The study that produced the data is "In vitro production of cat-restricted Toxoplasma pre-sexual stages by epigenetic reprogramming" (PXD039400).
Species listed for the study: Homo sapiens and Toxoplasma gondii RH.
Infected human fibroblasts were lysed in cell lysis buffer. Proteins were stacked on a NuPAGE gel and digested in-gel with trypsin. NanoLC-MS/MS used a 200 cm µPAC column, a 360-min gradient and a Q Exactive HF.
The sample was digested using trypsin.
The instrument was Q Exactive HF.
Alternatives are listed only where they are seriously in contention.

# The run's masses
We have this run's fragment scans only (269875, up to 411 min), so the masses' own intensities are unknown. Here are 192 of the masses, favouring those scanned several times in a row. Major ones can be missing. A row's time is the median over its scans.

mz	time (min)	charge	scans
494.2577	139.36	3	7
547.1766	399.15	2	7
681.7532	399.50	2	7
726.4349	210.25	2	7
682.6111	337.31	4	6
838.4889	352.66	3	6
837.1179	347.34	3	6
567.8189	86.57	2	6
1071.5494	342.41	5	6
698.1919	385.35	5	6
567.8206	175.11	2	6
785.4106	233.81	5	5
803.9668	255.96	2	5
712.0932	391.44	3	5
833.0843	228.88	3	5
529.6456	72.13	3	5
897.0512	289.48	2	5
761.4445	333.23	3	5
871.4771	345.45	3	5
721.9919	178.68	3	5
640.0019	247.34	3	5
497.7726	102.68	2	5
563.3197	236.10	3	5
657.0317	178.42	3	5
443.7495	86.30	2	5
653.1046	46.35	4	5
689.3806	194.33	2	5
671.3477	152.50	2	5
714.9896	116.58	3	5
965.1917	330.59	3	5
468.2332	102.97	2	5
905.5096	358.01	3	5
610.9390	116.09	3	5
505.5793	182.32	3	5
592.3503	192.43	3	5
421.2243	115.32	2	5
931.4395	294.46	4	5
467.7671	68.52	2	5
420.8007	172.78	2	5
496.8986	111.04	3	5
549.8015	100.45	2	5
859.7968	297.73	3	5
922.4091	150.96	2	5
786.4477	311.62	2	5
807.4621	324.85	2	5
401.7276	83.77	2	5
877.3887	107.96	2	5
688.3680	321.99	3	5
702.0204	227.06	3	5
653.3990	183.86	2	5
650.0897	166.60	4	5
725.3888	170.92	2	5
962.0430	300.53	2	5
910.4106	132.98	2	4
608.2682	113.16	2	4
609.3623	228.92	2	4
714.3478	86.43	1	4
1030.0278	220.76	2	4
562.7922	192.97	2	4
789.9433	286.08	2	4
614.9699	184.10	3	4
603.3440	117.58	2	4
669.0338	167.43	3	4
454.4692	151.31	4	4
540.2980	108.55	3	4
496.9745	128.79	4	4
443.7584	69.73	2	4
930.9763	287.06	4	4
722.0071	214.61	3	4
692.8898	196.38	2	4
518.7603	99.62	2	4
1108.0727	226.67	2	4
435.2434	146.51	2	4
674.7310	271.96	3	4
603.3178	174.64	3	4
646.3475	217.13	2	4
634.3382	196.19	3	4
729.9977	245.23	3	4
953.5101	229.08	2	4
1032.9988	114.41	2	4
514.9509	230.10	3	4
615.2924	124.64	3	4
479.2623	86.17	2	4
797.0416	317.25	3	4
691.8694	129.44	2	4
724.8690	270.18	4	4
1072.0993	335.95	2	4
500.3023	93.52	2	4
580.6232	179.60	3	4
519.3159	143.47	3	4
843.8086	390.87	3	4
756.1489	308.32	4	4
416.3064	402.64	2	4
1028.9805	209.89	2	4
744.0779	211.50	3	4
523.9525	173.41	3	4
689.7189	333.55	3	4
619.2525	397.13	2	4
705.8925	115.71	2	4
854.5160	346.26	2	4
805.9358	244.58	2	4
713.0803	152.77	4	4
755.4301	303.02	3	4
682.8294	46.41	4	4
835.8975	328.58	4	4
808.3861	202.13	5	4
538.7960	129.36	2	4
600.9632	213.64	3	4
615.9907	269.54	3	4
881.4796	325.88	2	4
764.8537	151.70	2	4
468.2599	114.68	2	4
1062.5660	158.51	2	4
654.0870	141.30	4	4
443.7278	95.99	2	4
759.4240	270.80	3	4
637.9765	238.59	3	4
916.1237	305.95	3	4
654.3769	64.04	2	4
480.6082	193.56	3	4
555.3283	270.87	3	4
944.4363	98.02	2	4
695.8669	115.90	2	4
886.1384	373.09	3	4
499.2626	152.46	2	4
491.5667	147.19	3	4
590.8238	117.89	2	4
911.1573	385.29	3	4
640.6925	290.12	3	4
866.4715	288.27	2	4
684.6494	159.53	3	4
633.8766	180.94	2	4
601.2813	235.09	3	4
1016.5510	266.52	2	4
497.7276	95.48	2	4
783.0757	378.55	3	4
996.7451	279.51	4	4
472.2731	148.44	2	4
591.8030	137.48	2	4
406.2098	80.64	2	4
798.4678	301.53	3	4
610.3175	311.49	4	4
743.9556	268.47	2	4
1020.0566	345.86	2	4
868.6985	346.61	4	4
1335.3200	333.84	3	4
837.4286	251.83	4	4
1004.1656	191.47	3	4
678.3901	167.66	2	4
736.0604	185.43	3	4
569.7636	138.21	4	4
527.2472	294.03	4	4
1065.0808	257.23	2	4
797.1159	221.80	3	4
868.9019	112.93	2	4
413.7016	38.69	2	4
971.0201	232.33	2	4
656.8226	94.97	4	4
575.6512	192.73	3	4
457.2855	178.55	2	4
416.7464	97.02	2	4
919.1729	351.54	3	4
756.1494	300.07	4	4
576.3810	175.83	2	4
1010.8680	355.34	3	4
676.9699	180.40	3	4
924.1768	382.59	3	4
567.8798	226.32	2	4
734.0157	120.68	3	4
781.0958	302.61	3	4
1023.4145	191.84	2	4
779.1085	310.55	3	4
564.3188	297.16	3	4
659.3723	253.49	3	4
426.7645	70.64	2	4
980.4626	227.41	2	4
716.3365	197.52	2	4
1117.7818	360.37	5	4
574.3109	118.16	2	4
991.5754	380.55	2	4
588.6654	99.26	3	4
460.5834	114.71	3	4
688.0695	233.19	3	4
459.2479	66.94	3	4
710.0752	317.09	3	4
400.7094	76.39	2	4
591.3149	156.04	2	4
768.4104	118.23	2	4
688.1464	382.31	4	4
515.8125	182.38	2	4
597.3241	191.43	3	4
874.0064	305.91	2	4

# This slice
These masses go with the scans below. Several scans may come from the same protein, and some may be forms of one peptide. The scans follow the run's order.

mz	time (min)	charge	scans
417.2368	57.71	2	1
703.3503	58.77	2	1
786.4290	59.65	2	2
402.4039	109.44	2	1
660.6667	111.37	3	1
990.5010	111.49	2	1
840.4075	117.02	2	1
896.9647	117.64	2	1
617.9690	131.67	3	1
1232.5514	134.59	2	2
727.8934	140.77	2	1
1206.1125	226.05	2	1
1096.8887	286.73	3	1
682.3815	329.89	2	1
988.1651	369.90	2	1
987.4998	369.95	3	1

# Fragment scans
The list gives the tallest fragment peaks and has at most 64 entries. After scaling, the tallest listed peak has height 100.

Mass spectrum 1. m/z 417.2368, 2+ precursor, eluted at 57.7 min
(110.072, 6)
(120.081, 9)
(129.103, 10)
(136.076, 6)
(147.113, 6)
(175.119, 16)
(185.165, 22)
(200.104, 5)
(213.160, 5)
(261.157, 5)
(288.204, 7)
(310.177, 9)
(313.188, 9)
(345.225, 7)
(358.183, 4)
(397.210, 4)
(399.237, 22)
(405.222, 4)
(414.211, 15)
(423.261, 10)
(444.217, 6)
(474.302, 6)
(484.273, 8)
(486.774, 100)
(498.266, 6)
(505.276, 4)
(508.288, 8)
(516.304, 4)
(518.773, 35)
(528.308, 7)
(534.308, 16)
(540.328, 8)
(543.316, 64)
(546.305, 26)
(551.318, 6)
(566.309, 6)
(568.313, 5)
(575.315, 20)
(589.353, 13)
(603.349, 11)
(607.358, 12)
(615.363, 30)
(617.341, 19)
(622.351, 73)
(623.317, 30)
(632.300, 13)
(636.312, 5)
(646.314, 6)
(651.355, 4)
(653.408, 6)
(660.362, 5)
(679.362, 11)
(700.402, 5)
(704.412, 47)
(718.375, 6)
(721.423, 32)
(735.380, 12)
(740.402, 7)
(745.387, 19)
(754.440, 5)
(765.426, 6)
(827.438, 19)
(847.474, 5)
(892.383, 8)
Peaks accounted for: 147.113 -> y1 +K, 261.157 -> y3 +GG, 623.317 -> y6 +HQP, 129.103 -> y1-18, 110.072 -> immonium H
First choice: LPHQPGGK
Est. probability: 55%
Alternatives: KSSANGLR isolated at M+1 (prob. 15%)
More than one peptide fits the precursor and some of the fragments.
Looks chimeric with: LTPLSHEVISR (3+, m/z 417.91): 175.119 -> y1, 474.302 -> y4, 603.349 -> y5, 740.402 -> y6, 827.438 -> y7

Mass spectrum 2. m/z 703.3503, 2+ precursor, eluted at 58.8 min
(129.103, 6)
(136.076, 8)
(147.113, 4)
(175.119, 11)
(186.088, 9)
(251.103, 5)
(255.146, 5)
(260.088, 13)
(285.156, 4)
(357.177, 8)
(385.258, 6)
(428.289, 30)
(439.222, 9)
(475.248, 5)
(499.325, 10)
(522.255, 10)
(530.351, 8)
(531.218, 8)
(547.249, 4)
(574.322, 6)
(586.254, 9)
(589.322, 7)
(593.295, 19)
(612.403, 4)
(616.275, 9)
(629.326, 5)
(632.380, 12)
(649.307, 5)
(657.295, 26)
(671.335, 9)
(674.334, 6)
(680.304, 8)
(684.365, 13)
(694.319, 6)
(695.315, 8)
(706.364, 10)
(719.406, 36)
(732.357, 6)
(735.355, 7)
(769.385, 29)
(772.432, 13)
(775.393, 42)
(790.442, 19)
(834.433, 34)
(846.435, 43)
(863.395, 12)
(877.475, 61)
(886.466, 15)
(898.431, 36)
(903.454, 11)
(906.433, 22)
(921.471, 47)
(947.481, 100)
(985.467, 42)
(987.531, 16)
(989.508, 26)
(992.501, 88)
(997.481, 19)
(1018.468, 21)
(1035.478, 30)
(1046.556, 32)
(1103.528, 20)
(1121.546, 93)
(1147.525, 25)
Peaks accounted for: 175.119 -> y1 +R, 632.380 -> y6, 719.406 -> y7 +S, 790.442 -> y8 +A, 877.475 -> y9 +S, 992.501 -> y10 +D, 1121.546 -> y11 +E, 186.088 -> b2 +AN, 285.156 -> b3 +V, 772.432 -> y8-18, 1103.528 -> y11-18
First choice: ANVEDSASGSLSLR
Est. probability: 99%
Alternatives: none found
Looks chimeric with: SGDYSGAIAM(ox)YEK (2+, m/z 704.31): 147.113 -> y1, 260.088 -> b3, 439.222 -> y3, 586.254 -> y4, 657.295 -> y5, 898.431 -> y8, 985.467 -> y9

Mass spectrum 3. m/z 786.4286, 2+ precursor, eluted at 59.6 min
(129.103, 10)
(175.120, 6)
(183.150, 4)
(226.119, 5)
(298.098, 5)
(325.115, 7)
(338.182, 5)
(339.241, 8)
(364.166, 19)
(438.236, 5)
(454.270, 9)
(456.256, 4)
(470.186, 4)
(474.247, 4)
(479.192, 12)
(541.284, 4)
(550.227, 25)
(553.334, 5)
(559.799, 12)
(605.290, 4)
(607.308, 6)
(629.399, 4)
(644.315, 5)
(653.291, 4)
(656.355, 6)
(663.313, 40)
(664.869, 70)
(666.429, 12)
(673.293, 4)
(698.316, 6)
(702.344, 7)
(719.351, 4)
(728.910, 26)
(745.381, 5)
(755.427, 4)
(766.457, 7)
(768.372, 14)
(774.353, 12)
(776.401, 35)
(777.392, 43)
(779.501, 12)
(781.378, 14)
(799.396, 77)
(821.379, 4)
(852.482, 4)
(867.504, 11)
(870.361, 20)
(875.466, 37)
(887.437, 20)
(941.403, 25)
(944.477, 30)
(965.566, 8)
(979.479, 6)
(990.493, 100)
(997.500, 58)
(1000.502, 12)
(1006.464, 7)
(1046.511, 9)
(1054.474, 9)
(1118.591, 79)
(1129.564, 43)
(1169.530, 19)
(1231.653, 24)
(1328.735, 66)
Peaks accounted for: 364.166 -> y3 +C(cam)GK, 479.192 -> y4 +D, 550.227 -> y5 +A, 663.313 -> y6 +I, 776.401 -> y7 +I, 875.466 -> y8 +V, 438.236 -> y8^2, 990.493 -> y9 +D, 1118.591 -> y10 +K, 559.799 -> y10^2, 1328.735 -> y12 +PL, 664.869 -> y12^2, 728.910 -> y13^2 +K, 454.270 -> b4, 129.103 -> y1-18, 656.355 -> y12-17^2, 226.119 -> b2-18, 339.241 -> KPL internal, 553.334 -> PLKDV internal
First choice: DKPLKDVIIADC(cam)GK
Est. probability: 99%
Alternatives: none found
Looks chimeric with: TTSLAVPTPPSQNEK (2+, m/z 785.41): 605.290 -> y5, 702.344 -> y6, 799.396 -> y7, 997.500 -> y9

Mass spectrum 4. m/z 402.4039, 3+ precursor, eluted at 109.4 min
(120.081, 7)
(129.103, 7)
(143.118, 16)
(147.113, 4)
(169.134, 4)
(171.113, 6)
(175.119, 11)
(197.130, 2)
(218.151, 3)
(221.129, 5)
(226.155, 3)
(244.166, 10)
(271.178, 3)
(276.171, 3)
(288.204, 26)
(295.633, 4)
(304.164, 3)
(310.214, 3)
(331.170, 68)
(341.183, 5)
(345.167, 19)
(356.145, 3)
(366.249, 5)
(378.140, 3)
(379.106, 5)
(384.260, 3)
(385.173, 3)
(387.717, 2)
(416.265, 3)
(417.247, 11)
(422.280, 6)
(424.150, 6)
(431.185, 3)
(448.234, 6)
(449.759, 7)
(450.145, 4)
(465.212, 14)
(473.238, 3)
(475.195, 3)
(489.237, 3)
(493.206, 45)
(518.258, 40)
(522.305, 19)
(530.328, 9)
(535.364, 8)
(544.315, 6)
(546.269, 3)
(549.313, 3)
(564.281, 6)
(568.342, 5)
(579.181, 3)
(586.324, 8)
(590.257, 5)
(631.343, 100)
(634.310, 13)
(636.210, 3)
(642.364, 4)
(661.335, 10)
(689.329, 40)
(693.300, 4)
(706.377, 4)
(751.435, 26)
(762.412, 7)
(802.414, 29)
Peaks accounted for: -
First choice: unknown

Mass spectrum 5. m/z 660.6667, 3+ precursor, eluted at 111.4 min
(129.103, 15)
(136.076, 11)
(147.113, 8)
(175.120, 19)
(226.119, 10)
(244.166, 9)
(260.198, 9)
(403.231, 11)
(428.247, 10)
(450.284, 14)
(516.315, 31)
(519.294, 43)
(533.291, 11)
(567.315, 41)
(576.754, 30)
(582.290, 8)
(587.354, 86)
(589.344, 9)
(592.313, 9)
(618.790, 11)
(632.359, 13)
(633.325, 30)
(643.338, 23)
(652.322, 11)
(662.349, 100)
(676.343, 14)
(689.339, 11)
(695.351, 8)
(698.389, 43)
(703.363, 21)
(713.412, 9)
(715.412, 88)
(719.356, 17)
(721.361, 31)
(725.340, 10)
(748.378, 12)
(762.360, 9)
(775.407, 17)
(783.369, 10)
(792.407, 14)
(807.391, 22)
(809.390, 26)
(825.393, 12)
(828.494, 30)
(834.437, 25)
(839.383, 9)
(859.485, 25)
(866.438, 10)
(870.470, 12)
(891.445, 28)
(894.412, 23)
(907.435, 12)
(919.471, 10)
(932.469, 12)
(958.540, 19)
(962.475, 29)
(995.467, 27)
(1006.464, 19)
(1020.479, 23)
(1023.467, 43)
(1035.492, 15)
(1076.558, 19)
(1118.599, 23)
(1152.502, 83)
Peaks accounted for: 175.120 -> y1 +R, 403.231 -> y3 +ID, 516.315 -> y4 +L, 587.354 -> y5 +A, 715.412 -> y6 +Q, 828.494 -> y7 +L, 894.412 -> b7, 1023.467 -> b8 +E, 1152.502 -> b9 +E, 576.754 -> b9^2, 698.389 -> y6-17, 995.467 -> a8, 136.076 -> immonium Y
First choice: KYHQYSSEELQALIDR
Est. probability: 99%
Alternatives: none found

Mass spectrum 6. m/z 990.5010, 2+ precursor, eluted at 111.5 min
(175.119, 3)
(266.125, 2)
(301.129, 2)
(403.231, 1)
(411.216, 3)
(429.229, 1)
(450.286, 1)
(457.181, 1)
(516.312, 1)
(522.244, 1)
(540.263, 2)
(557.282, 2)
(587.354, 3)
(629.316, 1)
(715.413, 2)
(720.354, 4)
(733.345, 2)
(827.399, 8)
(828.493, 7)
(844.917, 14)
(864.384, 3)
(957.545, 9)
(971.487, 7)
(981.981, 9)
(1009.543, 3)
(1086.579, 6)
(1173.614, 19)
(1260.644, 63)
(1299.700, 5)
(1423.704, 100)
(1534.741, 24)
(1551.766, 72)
The same neutral mass as scan 5, at another charge and at about the same time. Recurring here: scan 5's y1, y3, y4, y5, y6 and y7.
Peaks accounted for: 175.119 -> y1 +R, 403.231 -> y3 +ID, 516.312 -> y4 +L, 587.354 -> y5 +A, 715.413 -> y6 +Q, 828.493 -> y7 +L, 957.545 -> y8 +E, 1086.579 -> y9 +E, 1173.614 -> y10 +S, 1260.644 -> y11 +S, 1423.704 -> y12 +Y, 1551.766 -> y13 +Q, 844.917 -> y14^2 +H, 429.229 -> b3 +KYH, 557.282 -> b4 +Q, 720.354 -> b5 +Y, 1534.741 -> y13-17, 411.216 -> b3-18, 540.263 -> b4-17, 981.981 -> precursor-17^2, 266.125 -> HQ internal, 301.129 -> YH internal
First choice: KYHQYSSEELQALIDR
Est. probability: 99%
Alternatives: none found

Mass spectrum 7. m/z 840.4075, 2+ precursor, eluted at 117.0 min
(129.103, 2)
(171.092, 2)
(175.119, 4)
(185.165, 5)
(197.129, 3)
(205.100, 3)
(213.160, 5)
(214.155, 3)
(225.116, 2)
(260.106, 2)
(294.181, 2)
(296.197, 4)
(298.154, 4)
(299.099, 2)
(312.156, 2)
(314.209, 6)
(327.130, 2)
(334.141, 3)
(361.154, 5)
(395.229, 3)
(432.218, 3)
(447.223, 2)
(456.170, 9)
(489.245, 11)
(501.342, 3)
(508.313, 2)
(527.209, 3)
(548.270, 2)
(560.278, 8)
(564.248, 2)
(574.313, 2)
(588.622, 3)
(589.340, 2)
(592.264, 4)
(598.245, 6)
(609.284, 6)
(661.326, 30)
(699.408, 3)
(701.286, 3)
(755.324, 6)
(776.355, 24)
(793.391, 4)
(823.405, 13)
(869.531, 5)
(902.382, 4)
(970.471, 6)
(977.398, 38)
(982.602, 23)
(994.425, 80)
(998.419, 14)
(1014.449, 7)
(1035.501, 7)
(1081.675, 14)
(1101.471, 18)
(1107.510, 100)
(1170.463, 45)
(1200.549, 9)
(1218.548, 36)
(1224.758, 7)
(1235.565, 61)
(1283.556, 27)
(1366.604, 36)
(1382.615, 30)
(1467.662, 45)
Peaks accounted for: 175.119 -> y1 +R, 432.218 -> y3 +QE, 489.245 -> y4 +G, 560.278 -> y5 +A, 661.326 -> y6 +T, 776.355 -> y7 +D, 994.425 -> y8 +W(diox), 1107.510 -> y9 +I, 1235.565 -> y10 +Q, 1366.604 -> y11 +M, 1467.662 -> y12 +T, 213.160 -> b2 +LV, 314.209 -> b3 +T, 977.398 -> y8-17, 1218.548 -> y10-17, 609.284 -> y10-18^2, 296.197 -> b3-18, 185.165 -> a2, 260.106 -> MQ internal, 361.154 -> TMQ internal
First choice: LVTMQIW(diox)DTAGQER
Est. probability: 90%
Alternatives: none found

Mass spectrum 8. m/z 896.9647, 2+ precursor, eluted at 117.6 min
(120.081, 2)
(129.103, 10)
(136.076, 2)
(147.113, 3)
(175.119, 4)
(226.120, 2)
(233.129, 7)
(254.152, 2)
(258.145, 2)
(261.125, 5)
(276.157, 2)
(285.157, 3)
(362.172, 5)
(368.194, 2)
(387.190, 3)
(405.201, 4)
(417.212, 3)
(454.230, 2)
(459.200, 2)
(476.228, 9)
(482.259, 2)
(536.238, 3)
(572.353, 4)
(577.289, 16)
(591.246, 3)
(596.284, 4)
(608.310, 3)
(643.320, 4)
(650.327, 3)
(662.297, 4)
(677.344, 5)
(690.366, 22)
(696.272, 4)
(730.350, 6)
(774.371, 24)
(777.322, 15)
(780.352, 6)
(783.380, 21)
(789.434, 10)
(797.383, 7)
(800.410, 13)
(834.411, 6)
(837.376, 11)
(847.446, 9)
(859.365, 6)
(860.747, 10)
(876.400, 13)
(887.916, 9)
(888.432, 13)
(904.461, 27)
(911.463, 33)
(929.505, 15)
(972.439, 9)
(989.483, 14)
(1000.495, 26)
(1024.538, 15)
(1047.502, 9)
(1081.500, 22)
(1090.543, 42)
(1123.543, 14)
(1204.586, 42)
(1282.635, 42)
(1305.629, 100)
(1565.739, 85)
Peaks accounted for: 147.113 -> y1 +K, 276.157 -> y2 +E, 405.201 -> y3 +E, 476.228 -> y4 +A, 577.289 -> y5 +T, 690.366 -> y6 +L, 789.434 -> y7 +V, 904.461 -> y8 +D, 1090.543 -> y9 +W, 1204.586 -> y10 +N, 1305.629 -> y11 +T, 1565.739 -> y13 +PY, 783.380 -> y13^2, 129.103 -> y1-18, 258.145 -> y2-18, 387.190 -> y3-18, 459.200 -> y4-17, 774.371 -> y13-18^2, 888.432 -> precursor-17^2, 233.129 -> PY-28 internal, 261.125 -> PY internal, 362.172 -> PYT internal, 662.297 -> PYTNW internal, 777.322 -> PYTNWD internal, 136.076 -> immonium Y
First choice: VKPYTNWDVLTAEEK
Est. probability: 99%
Alternatives: none found

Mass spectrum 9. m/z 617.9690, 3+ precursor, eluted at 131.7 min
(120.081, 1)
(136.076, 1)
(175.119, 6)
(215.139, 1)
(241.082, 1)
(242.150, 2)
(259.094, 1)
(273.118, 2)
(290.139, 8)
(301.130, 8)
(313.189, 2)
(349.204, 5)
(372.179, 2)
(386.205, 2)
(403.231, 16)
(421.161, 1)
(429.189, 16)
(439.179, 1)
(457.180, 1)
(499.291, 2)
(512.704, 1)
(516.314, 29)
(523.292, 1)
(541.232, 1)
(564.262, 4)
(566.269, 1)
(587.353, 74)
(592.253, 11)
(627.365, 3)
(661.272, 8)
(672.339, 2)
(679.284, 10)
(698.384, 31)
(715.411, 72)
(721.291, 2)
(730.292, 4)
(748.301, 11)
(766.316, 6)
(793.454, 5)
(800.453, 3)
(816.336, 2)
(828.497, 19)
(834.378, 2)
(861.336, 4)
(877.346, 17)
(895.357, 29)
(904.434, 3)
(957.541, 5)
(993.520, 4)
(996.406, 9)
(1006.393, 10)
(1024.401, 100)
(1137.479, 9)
Relative to scan 5, the neutral mass is about 128.09 Da lighter. Shared peaks include scan 5's y1, y3, y4, y5, y6 and y7. Moved by the same mass, divided by the ion's charge: that scan's b7 to 766.316 (b6 here), b8 to 895.357 (b7 here), b9 to 1024.401 (b8 here), b9^2 to 512.704 (b8^2 here).
Peaks accounted for: 175.119 -> y1 +R, 403.231 -> y3 +ID, 516.314 -> y4 +L, 587.353 -> y5 +A, 715.411 -> y6 +Q, 828.497 -> y7 +L, 957.541 -> y8 +E, 301.130 -> b2 +YH, 429.189 -> b3 +Q, 592.253 -> b4 +Y, 679.284 -> b5 +S, 766.316 -> b6 +S, 895.357 -> b7 +E, 1024.401 -> b8 +E, 512.704 -> b8^2, 1137.479 -> b9 +L, 273.118 -> y2-17, 386.205 -> y3-17, 499.291 -> y4-17, 698.384 -> y6-17, 349.204 -> y6-18^2, 661.272 -> b5-18, 748.301 -> b6-18, 877.346 -> b7-18, 439.179 -> b7-18^2, 1006.393 -> b8-18, 996.406 -> a8, 241.082 -> EE-18 internal, 242.150 -> LQ internal, 259.094 -> EE internal, 313.189 -> LQA internal, 372.179 -> EEL internal, 136.076 -> immonium Y
First choice: YHQYSSEELQALIDR
Est. probability: 98%
Alternatives: none found

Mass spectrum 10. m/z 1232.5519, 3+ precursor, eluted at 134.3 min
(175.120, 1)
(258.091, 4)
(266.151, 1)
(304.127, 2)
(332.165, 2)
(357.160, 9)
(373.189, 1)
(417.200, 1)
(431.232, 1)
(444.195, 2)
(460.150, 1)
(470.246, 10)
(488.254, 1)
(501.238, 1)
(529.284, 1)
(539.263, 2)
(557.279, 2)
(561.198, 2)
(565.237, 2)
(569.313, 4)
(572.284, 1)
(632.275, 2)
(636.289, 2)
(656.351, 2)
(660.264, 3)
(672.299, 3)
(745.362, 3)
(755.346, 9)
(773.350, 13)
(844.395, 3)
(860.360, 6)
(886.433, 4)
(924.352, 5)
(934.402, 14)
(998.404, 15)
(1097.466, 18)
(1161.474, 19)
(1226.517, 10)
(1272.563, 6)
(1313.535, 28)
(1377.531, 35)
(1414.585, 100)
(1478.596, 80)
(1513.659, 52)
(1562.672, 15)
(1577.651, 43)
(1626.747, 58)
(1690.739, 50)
Peaks accounted for: -
First choice: no confident match

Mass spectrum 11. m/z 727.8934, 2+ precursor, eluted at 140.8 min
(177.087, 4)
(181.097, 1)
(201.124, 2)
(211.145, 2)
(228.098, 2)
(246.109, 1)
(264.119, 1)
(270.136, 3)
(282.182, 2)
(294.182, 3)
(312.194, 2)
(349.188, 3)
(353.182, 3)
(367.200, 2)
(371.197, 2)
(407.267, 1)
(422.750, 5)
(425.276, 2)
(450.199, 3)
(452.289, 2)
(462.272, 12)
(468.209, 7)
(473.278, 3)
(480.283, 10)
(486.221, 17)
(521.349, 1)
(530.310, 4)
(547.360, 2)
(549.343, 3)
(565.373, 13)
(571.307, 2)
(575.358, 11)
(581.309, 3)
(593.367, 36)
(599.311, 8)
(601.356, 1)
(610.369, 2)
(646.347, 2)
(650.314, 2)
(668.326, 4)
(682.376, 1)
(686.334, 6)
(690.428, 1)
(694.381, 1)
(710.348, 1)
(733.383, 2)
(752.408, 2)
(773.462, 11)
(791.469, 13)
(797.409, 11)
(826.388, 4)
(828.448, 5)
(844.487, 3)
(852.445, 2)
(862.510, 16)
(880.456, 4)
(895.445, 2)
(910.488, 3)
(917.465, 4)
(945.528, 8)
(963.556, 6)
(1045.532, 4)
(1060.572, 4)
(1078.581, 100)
Peaks accounted for: 177.087 -> y2 +SA, 264.119 -> y3 +S, 211.145 -> b2 +LP, 282.182 -> b3 +A, 480.283 -> b5 +PT, 593.367 -> b6 +I, 791.469 -> b8 +PT, 862.510 -> b9 +A, 963.556 -> b10 +T, 1078.581 -> b11 +D, 246.109 -> y3-18, 462.272 -> b5-18, 575.358 -> b6-18, 773.462 -> b8-18, 844.487 -> b9-18, 1060.572 -> b11-18, 452.289 -> a5, 565.373 -> a6, 201.124 -> LS internal, 294.182 -> PTI-18 internal, 312.194 -> PTI internal, 367.200 -> PAPT internal, 486.221 -> PTATD internal
First choice: LPAPTIPTATDLSSA
Est. probability: 98%
Alternatives: none found

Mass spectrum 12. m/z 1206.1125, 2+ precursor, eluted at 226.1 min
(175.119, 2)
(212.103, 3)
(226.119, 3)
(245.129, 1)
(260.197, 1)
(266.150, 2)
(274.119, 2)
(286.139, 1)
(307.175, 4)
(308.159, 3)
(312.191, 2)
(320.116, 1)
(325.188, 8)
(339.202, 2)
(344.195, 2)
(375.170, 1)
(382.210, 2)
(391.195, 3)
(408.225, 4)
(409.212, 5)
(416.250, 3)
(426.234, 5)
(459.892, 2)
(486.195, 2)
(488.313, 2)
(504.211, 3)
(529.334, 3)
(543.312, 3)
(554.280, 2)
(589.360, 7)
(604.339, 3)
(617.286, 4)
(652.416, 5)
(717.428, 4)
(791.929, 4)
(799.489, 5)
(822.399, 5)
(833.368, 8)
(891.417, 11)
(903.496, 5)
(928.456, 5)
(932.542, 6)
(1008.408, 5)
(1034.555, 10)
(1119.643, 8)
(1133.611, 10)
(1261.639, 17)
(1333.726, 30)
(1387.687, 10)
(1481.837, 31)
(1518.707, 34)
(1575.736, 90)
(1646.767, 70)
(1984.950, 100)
Peaks accounted for: 175.119 -> y1 +R, 604.339 -> y6, 717.428 -> y7 +L, 903.496 -> y8 +W, 1261.639 -> y11 +PTC(cam), 1518.707 -> y13 +PC(cam), 1575.736 -> y14 +G, 1646.767 -> y15 +A, 1984.950 -> y18 +PQI, 212.103 -> b2 +NP, 325.188 -> b3 +L, 426.234 -> b4 +T, 344.195 -> y3-17, 307.175 -> b3-18, 308.159 -> b3-17, 408.225 -> b4-18, 409.212 -> b4-17, 226.119 -> PQ internal, 312.191 -> PLT internal, 339.202 -> PQI internal
First choice: NPLTPQIAGPC(cam)PTC(cam)WLGSVSVR isolated at M+1
Est. probability: 99%
Alternatives: none found

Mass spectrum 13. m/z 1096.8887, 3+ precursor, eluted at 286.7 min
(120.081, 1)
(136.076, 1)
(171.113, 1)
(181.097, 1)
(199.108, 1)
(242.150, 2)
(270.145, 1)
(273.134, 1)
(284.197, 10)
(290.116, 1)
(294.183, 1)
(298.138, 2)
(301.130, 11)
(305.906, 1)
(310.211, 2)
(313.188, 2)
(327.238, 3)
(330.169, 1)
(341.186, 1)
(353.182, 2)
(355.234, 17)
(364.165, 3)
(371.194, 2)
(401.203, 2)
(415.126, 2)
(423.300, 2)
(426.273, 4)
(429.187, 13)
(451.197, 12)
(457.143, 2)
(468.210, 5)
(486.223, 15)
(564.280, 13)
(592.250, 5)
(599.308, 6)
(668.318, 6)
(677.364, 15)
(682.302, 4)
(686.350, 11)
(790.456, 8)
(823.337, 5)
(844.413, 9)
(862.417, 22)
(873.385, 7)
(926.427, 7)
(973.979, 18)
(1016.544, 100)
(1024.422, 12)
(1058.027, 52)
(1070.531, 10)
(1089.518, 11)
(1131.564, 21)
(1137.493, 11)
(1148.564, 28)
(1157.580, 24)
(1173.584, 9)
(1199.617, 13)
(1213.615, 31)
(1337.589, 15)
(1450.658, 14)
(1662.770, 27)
Peaks accounted for: 862.417 -> y9, 1173.584 -> y12 +PTI, 301.130 -> b2 +YH, 429.187 -> b3 +Q, 592.250 -> b4 +Y, 1137.493 -> b9, 973.979 -> b16^2, 1058.027 -> b18^2 +PA, 1213.615 -> b21^2 +PTI, 844.413 -> y9-18, 1148.564 -> b20-17^2, 273.134 -> a2, 270.145 -> APT internal, 313.188 -> LQA internal, 353.182 -> ELQ-18 internal, 371.194 -> ELQ internal, 401.203 -> ATDL internal, 426.273 -> LQAL internal, 136.076 -> immonium Y
First choice: YHQYSSEELQALIDRLPAPTIPTATDLSSA isolated at M+1
Est. probability: 60%
Alternatives: none found

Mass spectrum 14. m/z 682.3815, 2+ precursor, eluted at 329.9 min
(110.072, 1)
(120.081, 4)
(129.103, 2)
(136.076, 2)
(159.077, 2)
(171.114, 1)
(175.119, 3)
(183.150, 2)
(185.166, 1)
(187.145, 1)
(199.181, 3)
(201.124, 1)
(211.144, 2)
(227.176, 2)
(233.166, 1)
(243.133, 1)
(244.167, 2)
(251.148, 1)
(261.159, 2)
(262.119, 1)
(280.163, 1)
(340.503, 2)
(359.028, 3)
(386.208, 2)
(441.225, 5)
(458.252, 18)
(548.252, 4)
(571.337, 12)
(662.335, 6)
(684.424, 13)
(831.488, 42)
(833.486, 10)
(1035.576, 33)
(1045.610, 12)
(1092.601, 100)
Peaks accounted for: 175.119 -> y1 +R, 458.252 -> y3 +PW, 571.337 -> y4 +L, 684.424 -> y5 +L, 831.488 -> y6 +F, 1035.576 -> y8 +GF, 1092.601 -> y9 +G, 159.077 -> b2 +TG, 386.208 -> b5 +LGG, 441.225 -> y3-17, 662.335 -> b7-18, 244.167 -> a3, 171.114 -> GL internal, 183.150 -> LP-28 internal, 199.181 -> LL-28 internal, 211.144 -> LP internal, 227.176 -> LL internal, 233.166 -> FL-28 internal, 261.159 -> FL internal, 262.119 -> GGF internal, 120.081 -> immonium F
First choice: TGLGGFFLLPWR
Est. probability: 99%
Alternatives: none found

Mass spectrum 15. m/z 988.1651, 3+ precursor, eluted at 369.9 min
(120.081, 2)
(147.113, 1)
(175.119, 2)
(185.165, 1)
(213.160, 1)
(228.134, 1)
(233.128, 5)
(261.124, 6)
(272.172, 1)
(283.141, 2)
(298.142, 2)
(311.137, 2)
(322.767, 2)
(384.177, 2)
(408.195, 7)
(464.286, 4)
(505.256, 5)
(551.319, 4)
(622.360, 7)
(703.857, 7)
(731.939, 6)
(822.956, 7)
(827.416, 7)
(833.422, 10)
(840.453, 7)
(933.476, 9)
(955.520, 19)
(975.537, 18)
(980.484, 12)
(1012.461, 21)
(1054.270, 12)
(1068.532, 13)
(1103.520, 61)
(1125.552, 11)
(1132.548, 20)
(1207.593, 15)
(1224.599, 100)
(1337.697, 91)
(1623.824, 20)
Peaks accounted for: 147.113 -> y1 +K, 464.286 -> y4 +FVA, 551.319 -> y5 +S, 622.360 -> y6 +A, 1103.520 -> y10, 213.160 -> b2 +VL, 1224.599 -> b11, 1337.697 -> b12 +I, 1207.593 -> b11-17, 185.165 -> a2, 233.128 -> PY-28 internal, 261.124 -> PY internal, 311.137 -> YF internal, 408.195 -> PYF internal, 120.081 -> immonium F
First choice: VLVSNHVSC(cam)LDIPYFISSC(cam)FASFVAK isolated at M+2
Est. probability: 90%
Alternatives: none found

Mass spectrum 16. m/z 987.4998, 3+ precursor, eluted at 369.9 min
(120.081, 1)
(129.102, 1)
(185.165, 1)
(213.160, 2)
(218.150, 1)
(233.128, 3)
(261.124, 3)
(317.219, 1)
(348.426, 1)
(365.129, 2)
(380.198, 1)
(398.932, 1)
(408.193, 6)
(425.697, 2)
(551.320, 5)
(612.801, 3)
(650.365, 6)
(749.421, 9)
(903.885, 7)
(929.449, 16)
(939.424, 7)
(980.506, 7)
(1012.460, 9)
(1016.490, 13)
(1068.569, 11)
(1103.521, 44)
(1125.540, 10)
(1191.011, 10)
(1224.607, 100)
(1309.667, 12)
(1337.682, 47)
Peaks accounted for: 218.150 -> y2 +AK, 317.219 -> y3 +V, 551.320 -> y5 +SF, 929.449 -> y8 +C(cam)FA, 1016.490 -> y9 +S, 1103.521 -> y10 +S, 213.160 -> b2 +VL, 650.365 -> b6, 1224.607 -> b11, 612.801 -> b11^2, 1337.682 -> b12 +I, 129.102 -> y1-18, 185.165 -> a2, 233.128 -> PY-28 internal, 261.124 -> PY internal, 408.193 -> PYF internal, 120.081 -> immonium F
First choice: VLVSNHVSC(cam)LDIPYFISSC(cam)FASFVAK
Est. probability: 90%
Alternatives: none found

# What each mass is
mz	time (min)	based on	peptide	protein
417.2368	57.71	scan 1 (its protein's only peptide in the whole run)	LPHQPGGK (uncertain)	FMC1, if the peptide is right (rests on one peptide)
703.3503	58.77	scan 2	ANVEDSASGSLSLR	Acyltransferase domain-containing protein (B9PM03)
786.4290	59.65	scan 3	DKPLKDVIIADC(cam)GK	PPIB
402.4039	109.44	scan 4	unlabelled	-
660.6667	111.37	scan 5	KYHQYSSEELQALIDR	Proteasome subunit alpha type (B9PR77)
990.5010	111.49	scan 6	KYHQYSSEELQALIDR	Proteasome subunit alpha type (B9PR77)
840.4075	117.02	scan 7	LVTMQIW(diox)DTAGQER	RAB7A
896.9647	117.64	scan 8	VKPYTNWDVLTAEEK	Acyltransferase domain-containing protein (B9PM03)
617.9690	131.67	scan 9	YHQYSSEELQALIDR	Proteasome subunit alpha type (B9PR77)
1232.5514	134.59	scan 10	unlabelled	-
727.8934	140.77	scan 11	LPAPTIPTATDLSSA	Proteasome subunit alpha type (B9PR77)
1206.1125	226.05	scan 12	NPLTPQIAGPC(cam)PTC(cam)WLGSVSVR isolated at M+1	Acyltransferase domain-containing protein (B9PM03)
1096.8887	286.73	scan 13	YHQYSSEELQALIDRLPAPTIPTATDLSSA isolated at M+1 (uncertain)	Proteasome subunit alpha type (B9PR77), if the peptide is right
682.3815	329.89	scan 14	TGLGGFFLLPWR	Acyltransferase domain-containing protein (B9PM03)
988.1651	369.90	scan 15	VLVSNHVSC(cam)LDIPYFISSC(cam)FASFVAK isolated at M+2	Acyltransferase domain-containing protein (B9PM03)
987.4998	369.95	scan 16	VLVSNHVSC(cam)LDIPYFISSC(cam)FASFVAK	Acyltransferase domain-containing protein (B9PM03)

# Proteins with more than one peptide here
- Scans 2, 8, 12, 14, 15 and 16: 5 peptides of Acyltransferase domain-containing protein (BN1205_064380, B9PM03, Toxoplasma gondii). These scans cover residues 2-15, 40-54, 73-84, 165-190 and 349-370 of its 388 residues.
- Scans 5, 6, 9 and 11: 3 peptides of Proteasome subunit alpha type (BN1205_002250, B9PR77, Toxoplasma gondii). These scans cover residues 228-258 of its 258 residues. Scan 13 may belong here too.